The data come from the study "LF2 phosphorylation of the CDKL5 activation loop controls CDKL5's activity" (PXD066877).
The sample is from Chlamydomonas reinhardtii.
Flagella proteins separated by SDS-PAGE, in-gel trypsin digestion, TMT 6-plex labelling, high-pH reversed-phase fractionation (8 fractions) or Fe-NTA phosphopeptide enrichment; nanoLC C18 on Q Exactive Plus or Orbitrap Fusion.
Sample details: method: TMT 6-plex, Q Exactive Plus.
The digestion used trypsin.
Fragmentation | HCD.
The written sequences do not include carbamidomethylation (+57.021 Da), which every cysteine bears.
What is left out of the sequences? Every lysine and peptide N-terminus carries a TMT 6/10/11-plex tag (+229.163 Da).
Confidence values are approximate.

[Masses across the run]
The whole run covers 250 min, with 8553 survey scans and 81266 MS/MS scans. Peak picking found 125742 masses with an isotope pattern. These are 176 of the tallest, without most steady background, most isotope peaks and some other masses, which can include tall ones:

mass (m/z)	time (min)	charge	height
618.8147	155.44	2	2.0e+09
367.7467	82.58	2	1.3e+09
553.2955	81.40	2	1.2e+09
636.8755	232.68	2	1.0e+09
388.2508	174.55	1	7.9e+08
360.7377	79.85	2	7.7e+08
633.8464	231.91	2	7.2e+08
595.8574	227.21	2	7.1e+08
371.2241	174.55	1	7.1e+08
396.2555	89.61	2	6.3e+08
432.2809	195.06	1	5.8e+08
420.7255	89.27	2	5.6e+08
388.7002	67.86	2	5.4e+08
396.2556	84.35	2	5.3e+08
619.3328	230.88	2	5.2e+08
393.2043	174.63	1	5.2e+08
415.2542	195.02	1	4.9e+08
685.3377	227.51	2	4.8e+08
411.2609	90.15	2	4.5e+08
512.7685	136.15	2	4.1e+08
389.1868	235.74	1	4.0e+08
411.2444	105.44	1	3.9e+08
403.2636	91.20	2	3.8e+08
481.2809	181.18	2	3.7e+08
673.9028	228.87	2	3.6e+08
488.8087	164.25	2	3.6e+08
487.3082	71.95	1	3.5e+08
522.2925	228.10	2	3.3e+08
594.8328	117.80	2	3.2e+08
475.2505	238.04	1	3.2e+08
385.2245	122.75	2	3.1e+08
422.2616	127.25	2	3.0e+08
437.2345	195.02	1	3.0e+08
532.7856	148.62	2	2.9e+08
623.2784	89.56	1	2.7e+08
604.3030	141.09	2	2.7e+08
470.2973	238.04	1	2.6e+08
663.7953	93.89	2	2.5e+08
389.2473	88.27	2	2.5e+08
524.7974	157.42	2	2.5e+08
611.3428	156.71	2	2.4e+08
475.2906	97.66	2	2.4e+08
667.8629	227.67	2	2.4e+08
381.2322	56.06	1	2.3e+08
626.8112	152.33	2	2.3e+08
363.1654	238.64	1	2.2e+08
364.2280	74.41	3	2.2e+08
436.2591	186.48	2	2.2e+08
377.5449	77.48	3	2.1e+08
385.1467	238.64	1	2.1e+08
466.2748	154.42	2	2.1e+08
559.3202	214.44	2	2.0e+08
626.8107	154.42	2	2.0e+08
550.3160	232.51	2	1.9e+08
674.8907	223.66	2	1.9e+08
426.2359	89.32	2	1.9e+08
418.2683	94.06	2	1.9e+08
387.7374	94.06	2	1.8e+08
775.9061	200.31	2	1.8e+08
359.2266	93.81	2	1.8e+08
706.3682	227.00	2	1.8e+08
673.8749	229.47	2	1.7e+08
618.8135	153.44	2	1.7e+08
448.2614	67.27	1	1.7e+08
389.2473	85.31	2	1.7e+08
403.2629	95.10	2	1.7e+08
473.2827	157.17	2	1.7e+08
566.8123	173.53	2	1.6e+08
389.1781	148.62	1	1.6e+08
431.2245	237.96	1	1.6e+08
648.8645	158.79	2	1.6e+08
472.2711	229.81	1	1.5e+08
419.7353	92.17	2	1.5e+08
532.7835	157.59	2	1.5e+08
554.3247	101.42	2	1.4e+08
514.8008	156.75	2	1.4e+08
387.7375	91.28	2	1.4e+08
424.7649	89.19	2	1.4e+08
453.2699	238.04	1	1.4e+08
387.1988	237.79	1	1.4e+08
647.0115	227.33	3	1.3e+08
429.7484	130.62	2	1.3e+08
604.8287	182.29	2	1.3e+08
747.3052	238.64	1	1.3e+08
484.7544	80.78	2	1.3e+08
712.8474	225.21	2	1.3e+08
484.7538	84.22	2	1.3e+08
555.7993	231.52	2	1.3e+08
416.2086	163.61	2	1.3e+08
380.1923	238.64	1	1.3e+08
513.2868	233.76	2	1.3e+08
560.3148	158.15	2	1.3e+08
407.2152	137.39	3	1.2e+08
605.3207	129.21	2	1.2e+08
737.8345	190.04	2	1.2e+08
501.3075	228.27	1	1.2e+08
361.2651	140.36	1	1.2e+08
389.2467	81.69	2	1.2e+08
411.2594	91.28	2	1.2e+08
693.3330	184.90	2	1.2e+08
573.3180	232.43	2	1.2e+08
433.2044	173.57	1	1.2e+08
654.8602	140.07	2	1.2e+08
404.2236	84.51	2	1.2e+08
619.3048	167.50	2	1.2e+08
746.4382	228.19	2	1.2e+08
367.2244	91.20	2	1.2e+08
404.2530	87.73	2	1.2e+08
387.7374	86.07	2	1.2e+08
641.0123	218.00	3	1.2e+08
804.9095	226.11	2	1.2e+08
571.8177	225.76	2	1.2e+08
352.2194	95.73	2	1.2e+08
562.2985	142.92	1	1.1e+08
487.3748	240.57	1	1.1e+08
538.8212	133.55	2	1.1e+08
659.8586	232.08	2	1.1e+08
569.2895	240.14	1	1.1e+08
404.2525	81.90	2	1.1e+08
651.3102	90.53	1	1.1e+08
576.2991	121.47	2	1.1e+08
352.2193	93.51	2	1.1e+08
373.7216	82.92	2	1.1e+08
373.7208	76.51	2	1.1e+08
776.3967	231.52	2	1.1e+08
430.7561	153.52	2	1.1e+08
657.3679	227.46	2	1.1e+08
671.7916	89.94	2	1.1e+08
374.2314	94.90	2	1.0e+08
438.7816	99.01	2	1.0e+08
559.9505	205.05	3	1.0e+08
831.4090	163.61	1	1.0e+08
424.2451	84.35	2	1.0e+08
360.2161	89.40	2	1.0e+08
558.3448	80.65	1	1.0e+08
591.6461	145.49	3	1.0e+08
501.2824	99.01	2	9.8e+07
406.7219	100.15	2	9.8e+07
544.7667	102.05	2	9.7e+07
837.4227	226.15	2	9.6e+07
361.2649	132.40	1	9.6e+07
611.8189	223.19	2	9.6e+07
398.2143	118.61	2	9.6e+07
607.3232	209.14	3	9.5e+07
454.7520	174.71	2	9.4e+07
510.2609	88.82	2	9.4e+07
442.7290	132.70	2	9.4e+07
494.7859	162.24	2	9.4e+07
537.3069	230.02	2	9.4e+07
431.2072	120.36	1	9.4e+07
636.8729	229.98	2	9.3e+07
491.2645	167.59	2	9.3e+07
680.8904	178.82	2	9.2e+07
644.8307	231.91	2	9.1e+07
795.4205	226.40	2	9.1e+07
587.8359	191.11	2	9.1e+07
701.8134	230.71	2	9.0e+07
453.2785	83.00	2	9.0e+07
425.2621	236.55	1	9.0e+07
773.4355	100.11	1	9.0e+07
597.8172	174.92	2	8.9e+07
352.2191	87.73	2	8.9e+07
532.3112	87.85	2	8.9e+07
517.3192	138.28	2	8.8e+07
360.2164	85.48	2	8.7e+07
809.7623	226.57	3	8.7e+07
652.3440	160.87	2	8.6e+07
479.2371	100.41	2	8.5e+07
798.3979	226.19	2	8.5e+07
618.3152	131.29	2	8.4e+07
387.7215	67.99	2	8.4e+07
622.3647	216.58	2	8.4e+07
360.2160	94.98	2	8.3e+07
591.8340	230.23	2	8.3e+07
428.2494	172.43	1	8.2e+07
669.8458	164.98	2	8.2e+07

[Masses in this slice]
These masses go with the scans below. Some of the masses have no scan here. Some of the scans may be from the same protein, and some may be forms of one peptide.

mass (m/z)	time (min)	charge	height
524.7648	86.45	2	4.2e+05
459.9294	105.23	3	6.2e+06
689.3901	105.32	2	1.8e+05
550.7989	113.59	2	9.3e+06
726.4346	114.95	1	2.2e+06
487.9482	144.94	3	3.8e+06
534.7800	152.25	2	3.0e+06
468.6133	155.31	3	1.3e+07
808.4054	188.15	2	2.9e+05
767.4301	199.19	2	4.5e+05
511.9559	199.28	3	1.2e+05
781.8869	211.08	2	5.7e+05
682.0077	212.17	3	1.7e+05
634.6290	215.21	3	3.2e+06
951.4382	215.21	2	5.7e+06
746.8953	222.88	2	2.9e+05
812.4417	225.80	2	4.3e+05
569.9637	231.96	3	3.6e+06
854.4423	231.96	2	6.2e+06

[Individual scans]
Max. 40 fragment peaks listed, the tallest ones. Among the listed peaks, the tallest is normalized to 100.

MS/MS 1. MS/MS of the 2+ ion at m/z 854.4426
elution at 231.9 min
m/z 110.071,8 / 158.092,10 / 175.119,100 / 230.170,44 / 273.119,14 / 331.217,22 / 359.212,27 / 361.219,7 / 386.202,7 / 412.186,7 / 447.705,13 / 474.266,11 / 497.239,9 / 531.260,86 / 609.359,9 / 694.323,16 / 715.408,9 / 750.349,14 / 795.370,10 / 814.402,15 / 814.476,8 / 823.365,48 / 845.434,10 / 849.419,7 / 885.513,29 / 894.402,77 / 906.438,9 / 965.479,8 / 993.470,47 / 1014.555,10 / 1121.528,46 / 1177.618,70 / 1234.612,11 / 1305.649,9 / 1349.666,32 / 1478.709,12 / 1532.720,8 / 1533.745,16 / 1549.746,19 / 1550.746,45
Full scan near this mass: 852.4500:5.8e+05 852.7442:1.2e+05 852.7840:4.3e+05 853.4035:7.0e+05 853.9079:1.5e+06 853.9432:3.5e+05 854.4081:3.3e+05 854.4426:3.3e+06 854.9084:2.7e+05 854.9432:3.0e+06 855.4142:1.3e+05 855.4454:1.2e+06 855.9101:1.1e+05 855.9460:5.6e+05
Annotation:
* 175.12 = y1 +R
* 474.27 = y4 +ALD
* 715.41 = y6 +QI
* 814.48 = y7 +V
* 885.51 = y8 +A
* 1014.56 = y9 +E
* 1177.62 = y10 +Y
* 1349.67 = y12 +GD
* 359.21 = b1 +E
* 531.26 = b3 +GD
* 694.32 = b4 +Y
* 823.37 = b5 +E
* 894.40 = b6 +A
* 993.47 = b7 +V
* 1121.53 = b8 +Q
* 1234.61 = b9 +I
* 1305.65 = b10 +A
* 158.09 = y1-NH3
* 273.12 = y2-NH3
* 386.20 = y3-NH3
* 331.22 = a1
* 795.37 = a5
* 965.48 = a7
* 845.43 = prec-H2O^2
* 230.17 = intact tag
Peptide: EGDYEAVQIALDR - almost certain, 99%

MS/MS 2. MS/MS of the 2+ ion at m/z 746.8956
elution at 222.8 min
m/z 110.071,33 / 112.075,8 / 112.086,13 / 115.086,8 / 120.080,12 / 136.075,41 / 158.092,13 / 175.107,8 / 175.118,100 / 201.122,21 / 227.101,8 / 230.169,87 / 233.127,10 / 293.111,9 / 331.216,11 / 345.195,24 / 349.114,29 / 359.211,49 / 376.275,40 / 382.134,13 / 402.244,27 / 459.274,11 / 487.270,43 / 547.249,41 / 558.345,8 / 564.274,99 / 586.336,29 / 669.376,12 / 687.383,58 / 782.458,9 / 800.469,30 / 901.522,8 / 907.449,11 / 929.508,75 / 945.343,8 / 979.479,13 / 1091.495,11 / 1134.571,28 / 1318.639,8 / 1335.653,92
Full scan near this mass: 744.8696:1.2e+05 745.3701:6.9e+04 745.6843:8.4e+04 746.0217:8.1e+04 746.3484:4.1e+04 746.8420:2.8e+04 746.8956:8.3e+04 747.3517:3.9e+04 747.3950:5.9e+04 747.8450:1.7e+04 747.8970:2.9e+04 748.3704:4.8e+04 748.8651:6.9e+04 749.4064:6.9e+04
Annotation:
* 175.12 = y1 +R
* 564.27 = y4 +PYE
* 907.45 = y7 +TLE
* 1134.57 = y9 +QV
* 359.21 = b1 +E
* 487.27 = b2 +Q
* 586.34 = b3 +V
* 687.38 = b4 +T
* 800.47 = b5 +L
* 929.51 = b6 +E
* 158.09 = y1-NH3
* 547.25 = y4-NH3
* 669.38 = b4-H2O
* 782.46 = b5-H2O
* 331.22 = a1
* 459.27 = a2
* 558.35 = a3
* 201.12 = VT internal
* 227.10 = EP internal
* 293.11 = YE internal
* 112.09 = immonium R-NH3
* 136.08 = immonium Y
* 230.17 = intact tag
Peptide: EQVTLEPYER - almost certain, 99%

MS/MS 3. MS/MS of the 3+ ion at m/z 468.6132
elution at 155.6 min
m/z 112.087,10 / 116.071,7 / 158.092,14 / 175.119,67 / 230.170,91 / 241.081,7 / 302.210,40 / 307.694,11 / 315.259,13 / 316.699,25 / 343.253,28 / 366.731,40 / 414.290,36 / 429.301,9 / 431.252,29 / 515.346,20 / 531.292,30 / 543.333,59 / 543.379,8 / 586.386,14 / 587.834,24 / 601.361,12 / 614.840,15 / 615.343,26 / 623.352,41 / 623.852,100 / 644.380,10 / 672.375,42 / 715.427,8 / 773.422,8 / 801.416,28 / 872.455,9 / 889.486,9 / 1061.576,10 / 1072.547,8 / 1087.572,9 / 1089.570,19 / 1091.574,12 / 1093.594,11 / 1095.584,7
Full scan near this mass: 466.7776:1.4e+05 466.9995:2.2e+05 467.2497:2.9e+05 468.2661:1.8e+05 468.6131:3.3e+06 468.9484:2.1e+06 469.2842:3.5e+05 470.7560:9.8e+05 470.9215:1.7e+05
Annotation:
* 175.12 = y1 +R
* 302.21 = y3^2 +AK
* 366.73 = y4^2 +E
* 431.25 = y5^2 +E
* 1061.58 = y7 +AE
* 531.29 = y7^2
* 343.25 = b1 +L
* 414.29 = b2 +A
* 543.33 = b3 +E
* 672.38 = b4 +E
* 801.42 = b5 +E
* 872.46 = b6 +A
* 158.09 = y1-NH3
* 586.39 = y3-NH3
* 715.43 = y4-NH3
* 315.26 = a1
* 644.38 = a4
* 773.42 = a5
* 429.30 = AK internal
* 112.09 = immonium R-NH3
* 230.17 = intact tag
Peptide: LAEEEAKR - almost certain, 99%

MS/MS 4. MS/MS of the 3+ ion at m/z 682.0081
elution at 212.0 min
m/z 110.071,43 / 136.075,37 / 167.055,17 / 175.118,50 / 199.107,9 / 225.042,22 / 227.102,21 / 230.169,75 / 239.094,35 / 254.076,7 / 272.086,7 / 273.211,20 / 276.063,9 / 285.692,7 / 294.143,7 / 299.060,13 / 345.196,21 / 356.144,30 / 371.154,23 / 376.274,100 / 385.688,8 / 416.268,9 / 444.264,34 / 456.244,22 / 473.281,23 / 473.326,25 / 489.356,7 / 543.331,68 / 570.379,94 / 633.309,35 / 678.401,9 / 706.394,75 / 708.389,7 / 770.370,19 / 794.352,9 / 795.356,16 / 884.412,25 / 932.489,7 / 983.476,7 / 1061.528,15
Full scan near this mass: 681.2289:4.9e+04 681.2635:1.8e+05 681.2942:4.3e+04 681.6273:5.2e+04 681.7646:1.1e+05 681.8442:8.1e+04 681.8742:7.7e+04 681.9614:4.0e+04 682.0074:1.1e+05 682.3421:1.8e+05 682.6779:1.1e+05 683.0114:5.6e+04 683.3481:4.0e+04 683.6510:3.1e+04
Annotation:
* 175.12 = y1 +R
* 473.28 = y5
* 633.31 = y6 +C
* 770.37 = y7 +H
* 385.69 = y7^2
* 884.41 = y8 +N
* 983.48 = y9 +V
* 345.20 = b1 +D
* 444.26 = b2 +V
* 543.33 = b3 +V
* 706.39 = b4 +Y
* 932.49 = b6 +PE
* 1061.53 = b7 +E
* 416.27 = a2
* 678.40 = a4
* 199.11 = PE-CO internal
* 227.10 = PE internal
* 356.14 = PEE internal
* 110.07 = immonium H
* 136.08 = immonium Y
* 230.17 = intact tag
Peptide: DVVYPEEVNHCAAGVR - almost certain, 99%

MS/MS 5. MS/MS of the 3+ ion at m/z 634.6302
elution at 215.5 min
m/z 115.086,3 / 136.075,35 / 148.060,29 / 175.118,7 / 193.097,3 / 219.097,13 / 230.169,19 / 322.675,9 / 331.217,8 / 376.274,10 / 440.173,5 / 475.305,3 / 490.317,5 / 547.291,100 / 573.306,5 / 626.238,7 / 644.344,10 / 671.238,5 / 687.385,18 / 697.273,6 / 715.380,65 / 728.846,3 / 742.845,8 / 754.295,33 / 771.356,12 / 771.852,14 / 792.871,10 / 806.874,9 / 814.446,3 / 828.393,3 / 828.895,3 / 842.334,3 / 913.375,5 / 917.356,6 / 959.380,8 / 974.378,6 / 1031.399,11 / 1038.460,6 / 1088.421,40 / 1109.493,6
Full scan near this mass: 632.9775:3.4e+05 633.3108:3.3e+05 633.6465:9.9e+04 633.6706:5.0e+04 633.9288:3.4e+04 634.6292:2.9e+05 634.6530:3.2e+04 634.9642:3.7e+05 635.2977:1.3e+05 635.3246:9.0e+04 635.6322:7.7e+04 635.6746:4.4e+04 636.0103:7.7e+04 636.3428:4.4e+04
Annotation:
* 148.06 = y1 +E
* 219.10 = y2 +A
* 626.24 = y7
* 697.27 = y8 +A
* 754.30 = y9 +G
* 917.36 = y10 +Y
* 974.38 = y11 +G
* 1031.40 = y12 +G
* 1088.42 = y13 +G
* 331.22 = b1 +T
* 547.29 = b3 +TD
* 644.34 = b4 +P
* 715.38 = b5 +A
* 814.45 = b6 +V
* 687.39 = a5
* 136.08 = immonium Y
* 230.17 = intact tag
Peptide: TTDPAVGGGYGAGEGAAAE with a sodium ion in place of a proton (+21.982 Da) (unlocalised) - highly likely, 90%

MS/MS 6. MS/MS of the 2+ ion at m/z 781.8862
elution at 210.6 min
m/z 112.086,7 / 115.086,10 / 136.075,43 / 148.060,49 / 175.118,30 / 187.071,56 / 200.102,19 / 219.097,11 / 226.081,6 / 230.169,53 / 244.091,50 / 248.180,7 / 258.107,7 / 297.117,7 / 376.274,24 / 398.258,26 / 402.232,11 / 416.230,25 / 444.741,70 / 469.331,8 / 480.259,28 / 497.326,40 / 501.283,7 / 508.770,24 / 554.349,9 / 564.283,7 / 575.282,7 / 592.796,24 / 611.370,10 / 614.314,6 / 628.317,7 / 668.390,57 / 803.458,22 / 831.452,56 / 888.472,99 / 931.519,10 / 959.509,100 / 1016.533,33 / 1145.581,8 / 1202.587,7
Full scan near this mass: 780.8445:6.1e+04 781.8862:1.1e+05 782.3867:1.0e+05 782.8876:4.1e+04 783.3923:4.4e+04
Annotation:
* 148.06 = y1 +E
* 219.10 = y2 +A
* 398.26 = b2 +PA
* 497.33 = b3 +V
* 554.35 = b4 +G
* 611.37 = b5 +G
* 668.39 = b6 +G
* 831.45 = b7 +Y
* 888.47 = b8 +G
* 959.51 = b9 +A
* 1016.53 = b10 +G
* 1145.58 = b11 +E
* 1202.59 = b12 +G
* 469.33 = a3
* 803.46 = a7
* 931.52 = a9
* 187.07 = GE internal
* 200.10 = GAA internal
* 226.08 = GEG-H2O internal
* 244.09 = GEG internal
* 258.11 = AGE internal
* 136.08 = immonium Y
* 230.17 = intact tag
Peptide: PAVGGGYGAGEGAAAE - almost certain, 99%

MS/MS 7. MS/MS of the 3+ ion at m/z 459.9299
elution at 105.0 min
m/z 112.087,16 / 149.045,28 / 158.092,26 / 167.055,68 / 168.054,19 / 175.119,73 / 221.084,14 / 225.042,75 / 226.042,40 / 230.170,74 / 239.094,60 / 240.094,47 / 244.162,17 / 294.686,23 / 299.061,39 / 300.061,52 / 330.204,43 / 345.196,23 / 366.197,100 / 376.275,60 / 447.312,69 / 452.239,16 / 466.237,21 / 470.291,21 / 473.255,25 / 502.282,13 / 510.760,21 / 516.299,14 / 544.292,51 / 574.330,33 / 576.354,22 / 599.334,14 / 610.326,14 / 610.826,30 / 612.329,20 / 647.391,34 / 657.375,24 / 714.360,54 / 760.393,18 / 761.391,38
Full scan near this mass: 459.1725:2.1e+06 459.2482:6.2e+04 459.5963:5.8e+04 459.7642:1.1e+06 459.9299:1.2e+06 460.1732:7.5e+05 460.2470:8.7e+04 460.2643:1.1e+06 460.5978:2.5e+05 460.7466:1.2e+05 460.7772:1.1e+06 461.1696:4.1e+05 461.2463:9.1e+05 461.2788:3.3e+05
Annotation:
* 376.28 = y1 +K
* 447.31 = y2 +A
* 576.35 = y3 +E
* 647.39 = y4 +A
* 244.16 = b2^2 +TR
* 366.20 = b4^2 +ED
* 466.24 = b6^2 +AE
* 470.29 = b2-NH3
* 599.33 = b3-NH3
* 714.36 = b4-NH3
* 112.09 = immonium R-NH3
* 230.17 = intact tag
Peptide: TREDAEAK - almost certain, 99%

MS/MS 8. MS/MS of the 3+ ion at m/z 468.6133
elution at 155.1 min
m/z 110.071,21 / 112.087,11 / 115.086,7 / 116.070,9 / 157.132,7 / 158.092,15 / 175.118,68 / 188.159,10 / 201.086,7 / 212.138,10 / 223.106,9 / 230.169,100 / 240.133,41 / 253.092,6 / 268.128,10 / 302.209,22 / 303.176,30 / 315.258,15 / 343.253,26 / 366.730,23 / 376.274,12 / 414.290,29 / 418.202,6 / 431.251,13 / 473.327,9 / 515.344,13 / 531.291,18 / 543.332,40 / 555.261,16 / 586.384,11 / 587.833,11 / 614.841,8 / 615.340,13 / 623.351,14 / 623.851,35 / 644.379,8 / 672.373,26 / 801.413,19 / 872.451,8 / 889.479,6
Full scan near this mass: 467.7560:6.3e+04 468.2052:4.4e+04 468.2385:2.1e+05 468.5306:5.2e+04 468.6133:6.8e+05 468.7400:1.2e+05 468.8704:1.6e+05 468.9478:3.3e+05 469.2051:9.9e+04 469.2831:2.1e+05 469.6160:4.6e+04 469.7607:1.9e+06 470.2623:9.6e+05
Same precursor as scan 3. Shared peaks include that scan's b4, b5, b6, y1, y3^2, y4^2, y5^2 and y7^2.
Annotation:
* 175.12 = y1 +R
* 302.21 = y3^2 +AK
* 366.73 = y4^2 +E
* 431.25 = y5^2 +E
* 531.29 = y7^2 +AE
* 343.25 = b1 +L
* 414.29 = b2 +A
* 543.33 = b3 +E
* 672.37 = b4 +E
* 801.41 = b5 +E
* 872.45 = b6 +A
* 158.09 = y1-NH3
* 586.38 = y3-NH3
* 315.26 = a1
* 644.38 = a4
* 201.09 = AE internal
* 112.09 = immonium R-NH3
* 230.17 = intact tag
Peptide: LAEEEAKR - almost certain, 99%

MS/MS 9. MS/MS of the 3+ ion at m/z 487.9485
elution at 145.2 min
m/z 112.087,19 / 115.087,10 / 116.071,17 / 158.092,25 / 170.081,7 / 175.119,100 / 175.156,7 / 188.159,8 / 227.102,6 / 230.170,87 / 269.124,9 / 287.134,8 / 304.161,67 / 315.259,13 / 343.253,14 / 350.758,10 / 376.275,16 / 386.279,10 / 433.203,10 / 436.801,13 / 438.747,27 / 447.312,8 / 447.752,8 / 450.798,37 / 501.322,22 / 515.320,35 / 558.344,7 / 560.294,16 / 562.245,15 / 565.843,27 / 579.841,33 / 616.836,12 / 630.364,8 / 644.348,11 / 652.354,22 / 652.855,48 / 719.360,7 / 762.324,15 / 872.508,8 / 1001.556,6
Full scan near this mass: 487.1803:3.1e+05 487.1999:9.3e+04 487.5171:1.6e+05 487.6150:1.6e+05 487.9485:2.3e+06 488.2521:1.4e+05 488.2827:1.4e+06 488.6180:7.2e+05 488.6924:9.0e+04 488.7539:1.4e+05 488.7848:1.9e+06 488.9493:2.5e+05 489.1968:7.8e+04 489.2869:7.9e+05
Annotation:
* 175.12 = y1 +R
* 304.16 = y2 +E
* 433.20 = y3 +E
* 562.25 = y4 +E
* 762.32 = y6 +AE
* 560.29 = y7^2 +K
* 343.25 = b1 +I
* 350.76 = b2^2 +K
* 386.28 = b3^2 +A
* 450.80 = b4^2 +E
* 515.32 = b5^2 +E
* 579.84 = b6^2 +E
* 158.09 = y1-NH3
* 287.13 = y2-NH3
* 315.26 = a1
* 558.34 = KAE internal
* 112.09 = immonium R-NH3
* 230.17 = intact tag
Peptide: IKAEEEER - almost certain, 99%

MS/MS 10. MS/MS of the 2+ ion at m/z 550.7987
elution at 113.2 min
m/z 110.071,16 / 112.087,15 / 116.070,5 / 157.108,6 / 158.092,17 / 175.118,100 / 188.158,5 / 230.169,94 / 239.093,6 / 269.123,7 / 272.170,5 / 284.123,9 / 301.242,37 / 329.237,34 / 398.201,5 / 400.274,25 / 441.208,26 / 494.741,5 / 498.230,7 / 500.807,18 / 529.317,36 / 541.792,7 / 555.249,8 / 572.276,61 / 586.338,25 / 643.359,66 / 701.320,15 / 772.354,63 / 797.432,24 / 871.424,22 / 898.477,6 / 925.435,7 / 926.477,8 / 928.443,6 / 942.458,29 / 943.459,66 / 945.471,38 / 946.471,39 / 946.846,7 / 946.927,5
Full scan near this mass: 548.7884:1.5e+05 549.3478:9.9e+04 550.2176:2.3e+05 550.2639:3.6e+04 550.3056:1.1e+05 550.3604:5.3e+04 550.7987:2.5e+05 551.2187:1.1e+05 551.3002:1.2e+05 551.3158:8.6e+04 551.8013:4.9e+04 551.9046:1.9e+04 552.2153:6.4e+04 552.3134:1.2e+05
Annotation:
* 175.12 = y1 +R
* 572.28 = y6
* 701.32 = y7 +E
* 772.35 = y8 +A
* 329.24 = b1 +V
* 400.27 = b2 +A
* 529.32 = b3 +E
* 586.34 = b4 +G
* 643.36 = b5 +G
* 797.43 = b7 +PG
* 926.48 = b8 +E
* 157.11 = y1-H2O
* 158.09 = y1-NH3
* 441.21 = y4-NH3
* 498.23 = y5-NH3
* 555.25 = y6-NH3
* 301.24 = a1
* 898.48 = a8
* 541.79 = prec-H2O^2
* 269.12 = GGPG internal
* 284.12 = PGE internal
* 112.09 = immonium R-NH3
* 230.17 = intact tag
Peptide: VAEGGPGER - almost certain, 99%

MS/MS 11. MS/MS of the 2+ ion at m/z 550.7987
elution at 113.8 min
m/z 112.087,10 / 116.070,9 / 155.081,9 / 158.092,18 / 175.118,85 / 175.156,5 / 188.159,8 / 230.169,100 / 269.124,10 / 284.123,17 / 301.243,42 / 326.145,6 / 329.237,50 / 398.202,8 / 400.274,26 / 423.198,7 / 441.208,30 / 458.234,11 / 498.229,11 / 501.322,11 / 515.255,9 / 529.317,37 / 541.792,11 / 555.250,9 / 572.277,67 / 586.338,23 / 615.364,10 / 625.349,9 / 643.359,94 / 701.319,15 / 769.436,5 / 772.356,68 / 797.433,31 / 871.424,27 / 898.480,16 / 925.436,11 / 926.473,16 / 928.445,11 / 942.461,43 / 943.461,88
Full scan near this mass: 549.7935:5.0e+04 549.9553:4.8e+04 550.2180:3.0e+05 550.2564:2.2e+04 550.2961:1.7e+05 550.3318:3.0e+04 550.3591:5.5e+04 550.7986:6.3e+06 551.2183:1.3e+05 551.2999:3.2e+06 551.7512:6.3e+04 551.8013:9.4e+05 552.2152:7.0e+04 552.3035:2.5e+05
The same precursor as scan 10. Shared peaks include scan 10's b4, b5, b7, b8, y1, y6, y7 and y8.
Annotation:
* 175.12 = y1 +R
* 458.23 = y4 +PGE
* 515.26 = y5 +G
* 572.28 = y6 +G
* 701.32 = y7 +E
* 772.36 = y8 +A
* 329.24 = b1 +V
* 400.27 = b2 +A
* 529.32 = b3 +E
* 586.34 = b4 +G
* 643.36 = b5 +G
* 797.43 = b7 +PG
* 926.47 = b8 +E
* 158.09 = y1-NH3
* 441.21 = y4-NH3
* 498.23 = y5-NH3
* 555.25 = y6-NH3
* 625.35 = b5-H2O
* 301.24 = a1
* 501.32 = a3
* 615.36 = a5
* 769.44 = a7
* 898.48 = a8
* 541.79 = prec-H2O^2
* 155.08 = GP internal
* 269.12 = GGPG internal
* 284.12 = PGE internal
* 112.09 = immonium R-NH3
* 230.17 = intact tag
Peptide: VAEGGPGER - almost certain, 99%

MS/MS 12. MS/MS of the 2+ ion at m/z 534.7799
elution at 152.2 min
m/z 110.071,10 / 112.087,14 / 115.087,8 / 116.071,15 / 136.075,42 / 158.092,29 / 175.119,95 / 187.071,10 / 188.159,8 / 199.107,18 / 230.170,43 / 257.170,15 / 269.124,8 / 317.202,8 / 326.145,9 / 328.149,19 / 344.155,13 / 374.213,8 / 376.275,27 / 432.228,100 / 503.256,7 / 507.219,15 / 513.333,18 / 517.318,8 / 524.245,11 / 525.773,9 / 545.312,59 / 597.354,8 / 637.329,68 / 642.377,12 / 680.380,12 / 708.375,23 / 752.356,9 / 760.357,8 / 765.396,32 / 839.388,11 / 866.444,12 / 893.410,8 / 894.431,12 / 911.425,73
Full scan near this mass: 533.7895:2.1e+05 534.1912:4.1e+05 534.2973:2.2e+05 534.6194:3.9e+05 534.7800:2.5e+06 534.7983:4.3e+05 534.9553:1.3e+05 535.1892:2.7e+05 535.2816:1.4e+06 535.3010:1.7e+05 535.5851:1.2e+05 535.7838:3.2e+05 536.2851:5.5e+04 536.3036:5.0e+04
Annotation:
* 175.12 = y1 +R
* 524.25 = y4 +YGE
* 637.33 = y5 +I
* 752.36 = y6 +D
* 317.20 = b1 +S
* 432.23 = b2 +D
* 545.31 = b3 +I
* 708.38 = b4 +Y
* 765.40 = b5 +G
* 894.43 = b6 +E
* 158.09 = y1-NH3
* 344.16 = y3-NH3
* 507.22 = y4-NH3
* 517.32 = a3
* 680.38 = a4
* 866.44 = a6
* 525.77 = prec-H2O^2
* 187.07 = GE internal
* 112.09 = immonium R-NH3
* 136.08 = immonium Y
* 230.17 = intact tag
Peptide: SDIYGER - almost certain, 99%

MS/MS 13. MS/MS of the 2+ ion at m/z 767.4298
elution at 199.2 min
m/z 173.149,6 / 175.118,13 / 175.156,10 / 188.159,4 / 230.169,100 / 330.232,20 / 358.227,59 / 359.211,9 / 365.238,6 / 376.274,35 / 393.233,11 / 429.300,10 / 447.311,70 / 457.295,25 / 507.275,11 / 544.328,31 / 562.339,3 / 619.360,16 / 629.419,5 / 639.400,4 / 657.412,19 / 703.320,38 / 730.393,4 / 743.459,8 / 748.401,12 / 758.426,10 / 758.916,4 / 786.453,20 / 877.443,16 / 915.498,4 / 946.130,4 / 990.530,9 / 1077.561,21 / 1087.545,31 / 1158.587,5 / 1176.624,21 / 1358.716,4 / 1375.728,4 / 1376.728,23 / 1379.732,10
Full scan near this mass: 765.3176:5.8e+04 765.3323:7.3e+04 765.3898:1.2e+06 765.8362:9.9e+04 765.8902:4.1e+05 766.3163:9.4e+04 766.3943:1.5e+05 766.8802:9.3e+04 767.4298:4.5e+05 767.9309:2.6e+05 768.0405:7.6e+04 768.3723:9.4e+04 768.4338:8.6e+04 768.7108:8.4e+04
Annotation:
* 376.27 = y1 +K
* 447.31 = y2 +A
* 562.34 = y3 +D
* 619.36 = y4 +G
* 748.40 = y5 +E
* 877.44 = y6 +E
* 990.53 = y7 +I
* 1077.56 = y8 +S
* 1176.62 = y9 +V
* 358.23 = b1 +Q
* 457.30 = b2 +V
* 544.33 = b3 +S
* 657.41 = b4 +I
* 786.45 = b5 +E
* 915.50 = b6 +E
* 1087.55 = b8 +GD
* 1158.59 = b9 +A
* 730.39 = y5-H2O
* 639.40 = b4-H2O
* 330.23 = a1
* 429.30 = a2
* 629.42 = a4
* 758.43 = prec-H2O^2
* 758.92 = prec-NH3^2
* 230.17 = intact tag
Peptide: QVSIEEGDAK - almost certain, 99%

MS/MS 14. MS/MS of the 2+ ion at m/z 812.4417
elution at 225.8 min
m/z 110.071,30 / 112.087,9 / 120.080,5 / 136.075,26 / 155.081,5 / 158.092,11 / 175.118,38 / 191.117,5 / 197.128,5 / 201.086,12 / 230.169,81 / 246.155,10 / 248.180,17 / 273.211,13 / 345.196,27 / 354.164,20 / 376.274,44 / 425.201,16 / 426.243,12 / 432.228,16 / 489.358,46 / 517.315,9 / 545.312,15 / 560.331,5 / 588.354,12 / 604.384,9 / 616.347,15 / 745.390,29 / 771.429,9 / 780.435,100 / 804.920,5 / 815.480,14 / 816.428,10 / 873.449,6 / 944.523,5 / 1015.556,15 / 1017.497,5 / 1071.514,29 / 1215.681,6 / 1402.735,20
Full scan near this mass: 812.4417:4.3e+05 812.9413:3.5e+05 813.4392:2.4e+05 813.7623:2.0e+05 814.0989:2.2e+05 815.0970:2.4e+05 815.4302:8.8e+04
Annotation:
* 376.27 = y1 +K
* 489.36 = y2 +I
* 604.38 = y3 +D
* 345.20 = b1 +D
* 432.23 = b2 +S
* 545.31 = b3 +I
* 616.35 = b4 +A
* 745.39 = b5 +E
* 816.43 = b6 +A
* 873.45 = b7 +G
* 815.48 = y6-CH4SO
* 944.52 = y7-CH4SO
* 1015.56 = y8-CH4SO
* 1215.68 = y10-CH4SO
* 1071.51 = b9-CH4SO
* 517.32 = a3
* 588.35 = a4
* 780.44 = prec-CH4SO^2
* 230.17 = intact tag
Peptide: DSIAEAGM(ox)DIK - highly likely, 90%

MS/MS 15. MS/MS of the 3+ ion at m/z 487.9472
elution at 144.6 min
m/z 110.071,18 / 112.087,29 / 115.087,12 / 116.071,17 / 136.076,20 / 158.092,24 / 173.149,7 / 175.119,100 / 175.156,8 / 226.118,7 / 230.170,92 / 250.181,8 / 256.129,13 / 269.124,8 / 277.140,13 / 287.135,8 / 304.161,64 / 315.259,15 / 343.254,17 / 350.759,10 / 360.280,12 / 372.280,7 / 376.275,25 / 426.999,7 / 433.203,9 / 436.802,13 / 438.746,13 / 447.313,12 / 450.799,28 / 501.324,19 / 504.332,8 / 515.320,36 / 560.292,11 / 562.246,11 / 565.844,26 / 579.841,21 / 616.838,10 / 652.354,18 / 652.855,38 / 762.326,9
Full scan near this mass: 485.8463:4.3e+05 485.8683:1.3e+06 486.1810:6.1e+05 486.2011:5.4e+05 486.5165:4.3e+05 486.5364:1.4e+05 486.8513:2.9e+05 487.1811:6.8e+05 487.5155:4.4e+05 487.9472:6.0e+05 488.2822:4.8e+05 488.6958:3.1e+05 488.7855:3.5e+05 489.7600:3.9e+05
The same precursor as scan 9. Recurring here: that scan's b5^2, b6^2, y1, y2, y3, y4, y6 and y7^2.
Annotation:
* 175.12 = y1 +R
* 304.16 = y2 +E
* 433.20 = y3 +E
* 562.25 = y4 +E
* 762.33 = y6 +AE
* 560.29 = y7^2 +K
* 343.25 = b1 +I
* 350.76 = b2^2 +K
* 450.80 = b4^2 +AE
* 515.32 = b5^2 +E
* 579.84 = b6^2 +E
* 158.09 = y1-NH3
* 287.14 = y2-NH3
* 315.26 = a1
* 112.09 = immonium R-NH3
* 230.17 = intact tag
Peptide: IKAEEEER - almost certain, 99%

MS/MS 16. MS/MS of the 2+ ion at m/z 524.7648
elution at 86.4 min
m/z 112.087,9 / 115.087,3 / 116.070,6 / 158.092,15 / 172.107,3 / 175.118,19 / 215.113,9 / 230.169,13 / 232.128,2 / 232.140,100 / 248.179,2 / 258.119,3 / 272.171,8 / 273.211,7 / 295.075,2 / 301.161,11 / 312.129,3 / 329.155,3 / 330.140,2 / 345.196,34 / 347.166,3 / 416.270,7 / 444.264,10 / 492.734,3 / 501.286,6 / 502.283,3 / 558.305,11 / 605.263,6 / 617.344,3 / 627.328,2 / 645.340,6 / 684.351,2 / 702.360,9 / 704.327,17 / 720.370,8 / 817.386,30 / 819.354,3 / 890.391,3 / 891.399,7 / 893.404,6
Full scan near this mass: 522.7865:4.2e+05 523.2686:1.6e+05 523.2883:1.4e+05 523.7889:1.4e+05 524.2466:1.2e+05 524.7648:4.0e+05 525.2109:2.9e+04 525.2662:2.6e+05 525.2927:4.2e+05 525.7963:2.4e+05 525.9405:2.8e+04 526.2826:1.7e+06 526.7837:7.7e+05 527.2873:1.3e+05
Annotation:
* 175.12 = y1 +R
* 232.14 = y2 +G
* 347.17 = y3 +D
* 605.26 = y6 +NSG
* 704.33 = y7 +V
* 345.20 = b1 +D
* 444.26 = b2 +V
* 558.31 = b3 +N
* 645.34 = b4 +S
* 702.36 = b5 +G
* 817.39 = b6 +D
* 158.09 = y1-NH3
* 215.11 = y2-NH3
* 329.16 = y3-H2O
* 330.14 = y3-NH3
* 627.33 = b4-H2O
* 684.35 = b5-H2O
* 416.27 = a2
* 617.34 = a4
* 112.09 = immonium R-NH3
* 230.17 = intact tag
Peptide: DVNSGDGR - almost certain, 99%

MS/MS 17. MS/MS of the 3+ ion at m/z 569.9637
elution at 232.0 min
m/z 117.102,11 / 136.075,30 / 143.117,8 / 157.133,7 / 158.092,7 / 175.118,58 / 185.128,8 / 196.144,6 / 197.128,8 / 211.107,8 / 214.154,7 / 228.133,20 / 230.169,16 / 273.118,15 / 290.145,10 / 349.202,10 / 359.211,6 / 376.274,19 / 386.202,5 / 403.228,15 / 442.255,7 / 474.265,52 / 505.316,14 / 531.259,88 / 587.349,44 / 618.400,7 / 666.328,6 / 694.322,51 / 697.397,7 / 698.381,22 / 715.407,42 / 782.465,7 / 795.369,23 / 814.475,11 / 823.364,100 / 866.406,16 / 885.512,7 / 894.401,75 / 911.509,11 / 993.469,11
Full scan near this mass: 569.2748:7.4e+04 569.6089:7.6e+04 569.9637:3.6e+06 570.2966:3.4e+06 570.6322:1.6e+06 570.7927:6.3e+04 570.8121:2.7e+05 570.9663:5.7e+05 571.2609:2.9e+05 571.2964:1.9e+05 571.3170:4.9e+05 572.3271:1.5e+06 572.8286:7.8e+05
Same neutral mass as scan 1, at another charge and at about the same time. The peaks in common include scan 1's b5, b6, b7, y1, y4, y6, y7 and y8.
Annotation:
* 175.12 = y1 +R
* 290.15 = y2 +D
* 403.23 = y3 +L
* 474.27 = y4 +A
* 587.35 = y5 +I
* 715.41 = y6 +Q
* 814.48 = y7 +V
* 885.51 = y8 +A
* 359.21 = b1 +E
* 531.26 = b3 +GD
* 694.32 = b4 +Y
* 823.36 = b5 +E
* 894.40 = b6 +A
* 993.47 = b7 +V
* 158.09 = y1-NH3
* 273.12 = y2-NH3
* 386.20 = y3-NH3
* 697.40 = y6-H2O
* 698.38 = y6-NH3
* 349.20 = y6-H2O^2
* 666.33 = y12-H2O^2
* 795.37 = a5
* 866.41 = a6
* 157.13 = IA-CO internal
* 185.13 = IA internal
* 228.13 = VQ internal
* 136.08 = immonium Y
* 230.17 = intact tag
Peptide: EGDYEAVQIALDR - almost certain, 99%

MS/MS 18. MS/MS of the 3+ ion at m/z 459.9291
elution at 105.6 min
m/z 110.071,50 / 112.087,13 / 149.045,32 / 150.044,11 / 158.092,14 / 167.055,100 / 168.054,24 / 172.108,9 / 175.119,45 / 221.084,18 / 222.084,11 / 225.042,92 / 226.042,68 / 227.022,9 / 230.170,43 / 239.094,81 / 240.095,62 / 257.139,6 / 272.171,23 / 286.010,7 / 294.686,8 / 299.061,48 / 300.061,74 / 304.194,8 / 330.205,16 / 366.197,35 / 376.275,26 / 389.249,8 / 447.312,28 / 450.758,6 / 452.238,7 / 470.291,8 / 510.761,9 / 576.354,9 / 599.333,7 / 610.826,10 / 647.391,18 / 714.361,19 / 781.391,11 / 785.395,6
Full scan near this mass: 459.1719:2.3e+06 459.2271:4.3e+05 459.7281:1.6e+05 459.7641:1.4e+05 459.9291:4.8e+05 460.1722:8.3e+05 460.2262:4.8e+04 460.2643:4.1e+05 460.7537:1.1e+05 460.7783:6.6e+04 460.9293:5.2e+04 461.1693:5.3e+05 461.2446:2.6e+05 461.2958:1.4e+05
The same precursor as scan 7. Recurring here: that scan's b4^2, y1, y2, y3 and y4.
Annotation:
* 376.28 = y1 +K
* 447.31 = y2 +A
* 576.35 = y3 +E
* 647.39 = y4 +A
* 366.20 = b4^2
* 470.29 = b2-NH3
* 599.33 = b3-NH3
* 714.36 = b4-NH3
* 785.40 = b5-NH3
* 112.09 = immonium R-NH3
* 230.17 = intact tag
Peptide: TREDAEAK - highly likely, 90%

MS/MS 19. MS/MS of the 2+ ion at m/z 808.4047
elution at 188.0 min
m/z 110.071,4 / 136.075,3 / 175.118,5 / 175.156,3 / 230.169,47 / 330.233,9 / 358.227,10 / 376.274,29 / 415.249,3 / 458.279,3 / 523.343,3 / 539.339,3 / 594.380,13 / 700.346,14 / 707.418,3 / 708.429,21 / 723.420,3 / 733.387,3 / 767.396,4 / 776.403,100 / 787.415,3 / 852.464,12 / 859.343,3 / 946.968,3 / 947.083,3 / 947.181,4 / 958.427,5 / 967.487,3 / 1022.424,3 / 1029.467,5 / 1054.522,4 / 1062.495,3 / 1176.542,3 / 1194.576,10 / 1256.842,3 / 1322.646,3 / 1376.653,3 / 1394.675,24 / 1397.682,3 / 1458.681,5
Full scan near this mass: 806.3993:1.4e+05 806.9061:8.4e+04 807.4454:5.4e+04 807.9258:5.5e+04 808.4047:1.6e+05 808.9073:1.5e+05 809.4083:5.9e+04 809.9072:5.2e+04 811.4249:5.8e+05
Annotation:
* 376.27 = y1 +K
* 523.34 = y2 +F
* 594.38 = y3 +A
* 723.42 = y4 +E
* 852.46 = y5 +E
* 967.49 = y6 +D
* 1054.52 = y7 +S
* 358.23 = b1 +Q
* 415.25 = b2 +G
* 1022.42 = b7
* 1194.58 = y9-CH4SO
* 700.35 = b5-CH4SO
* 958.43 = b7-CH4SO
* 1029.47 = b8-CH4SO
* 330.23 = a1
* 776.40 = prec-CH4SO^2
* 230.17 = intact tag
Peptide: QGM(ox)SDEEAFK - almost certain, 99%

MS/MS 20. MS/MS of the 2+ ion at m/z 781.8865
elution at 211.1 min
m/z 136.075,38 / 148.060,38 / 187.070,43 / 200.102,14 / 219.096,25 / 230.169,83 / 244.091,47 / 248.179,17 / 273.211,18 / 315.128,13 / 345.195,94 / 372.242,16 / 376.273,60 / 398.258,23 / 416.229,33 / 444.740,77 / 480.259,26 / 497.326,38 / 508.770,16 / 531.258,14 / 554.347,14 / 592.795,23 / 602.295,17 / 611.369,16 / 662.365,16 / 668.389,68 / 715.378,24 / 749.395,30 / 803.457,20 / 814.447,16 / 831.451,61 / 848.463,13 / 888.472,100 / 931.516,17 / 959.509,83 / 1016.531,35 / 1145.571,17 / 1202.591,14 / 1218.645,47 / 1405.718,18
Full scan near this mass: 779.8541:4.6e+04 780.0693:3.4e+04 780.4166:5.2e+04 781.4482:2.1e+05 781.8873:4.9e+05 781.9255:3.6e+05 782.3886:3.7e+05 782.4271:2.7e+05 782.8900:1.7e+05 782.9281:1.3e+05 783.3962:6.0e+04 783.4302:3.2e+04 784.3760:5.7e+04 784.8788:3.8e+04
The same precursor as scan 6. Recurring here: scan 6's b7, b8, b9, b10, b11, b12, y1 and y2.
Annotation:
* 148.06 = y1 +E
* 219.10 = y2 +A
* 398.26 = b2 +PA
* 497.33 = b3 +V
* 554.35 = b4 +G
* 611.37 = b5 +G
* 668.39 = b6 +G
* 831.45 = b7 +Y
* 888.47 = b8 +G
* 959.51 = b9 +A
* 1016.53 = b10 +G
* 1145.57 = b11 +E
* 1202.59 = b12 +G
* 803.46 = a7
* 931.52 = a9
* 187.07 = GE internal
* 200.10 = GAA internal
* 244.09 = GEG internal
* 315.13 = GAGE internal
* 136.08 = immonium Y
* 230.17 = intact tag
Peptide: PAVGGGYGAGEGAAAE - almost certain, 99%

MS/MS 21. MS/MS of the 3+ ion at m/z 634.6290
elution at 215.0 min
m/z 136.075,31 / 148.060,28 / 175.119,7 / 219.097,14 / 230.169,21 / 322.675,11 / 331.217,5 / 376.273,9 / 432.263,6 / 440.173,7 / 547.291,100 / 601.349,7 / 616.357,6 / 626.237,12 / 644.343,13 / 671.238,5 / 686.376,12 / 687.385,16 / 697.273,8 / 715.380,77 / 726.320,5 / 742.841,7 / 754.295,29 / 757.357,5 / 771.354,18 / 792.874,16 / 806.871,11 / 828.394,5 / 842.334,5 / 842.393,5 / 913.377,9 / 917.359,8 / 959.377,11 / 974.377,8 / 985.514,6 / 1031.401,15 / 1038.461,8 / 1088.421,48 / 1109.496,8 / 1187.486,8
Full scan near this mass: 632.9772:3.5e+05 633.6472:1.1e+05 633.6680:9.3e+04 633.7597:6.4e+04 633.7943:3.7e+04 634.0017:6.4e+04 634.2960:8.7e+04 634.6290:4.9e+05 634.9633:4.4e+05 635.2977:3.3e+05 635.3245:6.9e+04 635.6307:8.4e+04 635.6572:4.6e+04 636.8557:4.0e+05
The same precursor as scan 5. The peaks in common include that scan's y2, y7, y8, y9, y10, y11, y12 and y13.
Annotation:
* 148.06 = y1 +E
* 219.10 = y2 +A
* 626.24 = y7
* 697.27 = y8 +A
* 754.30 = y9 +G
* 917.36 = y10 +Y
* 974.38 = y11 +G
* 1031.40 = y12 +G
* 1088.42 = y13 +G
* 1187.49 = y14 +V
* 331.22 = b1 +T
* 432.26 = b2 +T
* 547.29 = b3 +D
* 644.34 = b4 +P
* 715.38 = b5 +A
* 985.51 = b9
* 687.39 = a5
* 136.08 = immonium Y
* 230.17 = intact tag
Peptide: TTDPAVGGGYGAGEGAAAE and a sodium ion in place of a proton (+21.982 Da), position not fixed by the fragments - highly likely, 90%

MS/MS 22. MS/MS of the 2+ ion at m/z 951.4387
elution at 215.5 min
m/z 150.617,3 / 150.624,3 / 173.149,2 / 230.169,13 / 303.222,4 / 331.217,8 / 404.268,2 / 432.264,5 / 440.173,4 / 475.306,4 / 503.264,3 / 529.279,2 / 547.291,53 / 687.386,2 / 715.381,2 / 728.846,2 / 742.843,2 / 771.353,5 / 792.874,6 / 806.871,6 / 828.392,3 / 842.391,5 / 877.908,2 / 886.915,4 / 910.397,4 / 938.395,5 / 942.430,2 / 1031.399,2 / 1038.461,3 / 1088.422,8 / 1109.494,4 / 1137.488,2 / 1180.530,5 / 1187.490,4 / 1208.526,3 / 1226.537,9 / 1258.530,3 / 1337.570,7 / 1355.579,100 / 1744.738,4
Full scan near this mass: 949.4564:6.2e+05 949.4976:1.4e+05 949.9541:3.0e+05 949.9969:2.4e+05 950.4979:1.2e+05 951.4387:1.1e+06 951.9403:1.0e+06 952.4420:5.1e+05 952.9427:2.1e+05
Annotation:
* 1031.40 = y12
* 1088.42 = y13 +G
* 1187.49 = y14 +V
* 1258.53 = y15 +A
* 1355.58 = y16 +P
* 331.22 = b1 +T
* 432.26 = b2 +T
* 547.29 = b3 +D
* 715.38 = b5 +PA
* 1337.57 = y16-H2O
* 529.28 = b3-H2O
* 303.22 = a1
* 404.27 = a2
* 687.39 = a5
* 942.43 = prec-H2O^2
* 230.17 = intact tag
Peptide: TTDPAVGGGYGAGEGAAAE, carrying a sodium ion in place of a proton (+21.982 Da) at an undetermined site - about even, 40%; or something unlisted - about even, 60%

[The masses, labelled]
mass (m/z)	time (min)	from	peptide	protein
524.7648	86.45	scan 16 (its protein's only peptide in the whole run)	DVNSGDGR	Golgi apparatus protein 1 (A8JFZ2) (rests on one peptide)
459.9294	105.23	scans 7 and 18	TREDAEAK	FAP120
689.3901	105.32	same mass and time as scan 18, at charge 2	TREDAEAK	FAP120
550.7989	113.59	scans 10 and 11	VAEGGPGER	FAP120
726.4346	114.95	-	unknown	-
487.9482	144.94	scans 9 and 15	IKAEEEER	FAP120
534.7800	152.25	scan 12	SDIYGER	Acetohydroxy-acid reductoisomerase (A8IAT4)
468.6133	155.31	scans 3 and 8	LAEEEAKR	FAP120
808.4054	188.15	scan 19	QGM(ox)SDEEAFK	Acetohydroxy-acid reductoisomerase (A8IAT4)
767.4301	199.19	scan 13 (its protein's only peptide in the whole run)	QVSIEEGDAK	Uncharacterized protein (A8HN42) (rests on one peptide)
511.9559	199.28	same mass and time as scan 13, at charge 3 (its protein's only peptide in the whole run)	QVSIEEGDAK	Uncharacterized protein (A8HN42) (rests on one peptide)
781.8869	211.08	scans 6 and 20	PAVGGGYGAGEGAAAE	ODA6
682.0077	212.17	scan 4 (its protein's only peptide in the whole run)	DVVYPEEVNHCAAGVR	Uncharacterized protein (A0A2K3E002) (rests on one peptide)
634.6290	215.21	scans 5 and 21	TTDPAVGGGYGAGEGAAAE plus a sodium ion in place of a proton (+21.982 Da), site not determined	ODA6
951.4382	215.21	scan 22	TTDPAVGGGYGAGEGAAAE, carrying a sodium ion in place of a proton (+21.982 Da) at an undetermined site (only a guess)	ODA6, if the peptide is right
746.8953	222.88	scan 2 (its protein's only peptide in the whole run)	EQVTLEPYER	rRNA 2'-O-methyltransferase fibrillarin (A8IA86) (rests on one peptide)
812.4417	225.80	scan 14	DSIAEAGM(ox)DIK	Acetohydroxy-acid reductoisomerase (A8IAT4)
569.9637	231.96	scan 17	EGDYEAVQIALDR	FAP120
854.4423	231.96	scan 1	EGDYEAVQIALDR	FAP120

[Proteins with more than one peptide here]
- Scans 1, 3, 7, 8, 9, 10, 11, 15, 17 and 18: 5 peptides of Axonemal inner arm dynein I1/f subunit (FAP120, A8I2N3). These scans cover residues 36-48, 177-185, 208-215, 246-253 and 270-277 of its 294 residues.
- Scans 5, 6, 20 and 21: 2 peptides of Dynein, 70 kDa intermediate chain, flagellar outer arm (ODA6, P27766). These scans cover residues 549-567 of its 567 residues. Scan 22 may belong here too.
- Scans 12, 14 and 19: 3 peptides of Acetohydroxy-acid reductoisomerase (CHLRE_10g434750v5, A8IAT4). These scans cover residues 102-112, 270-276 and 297-306 of its 555 residues.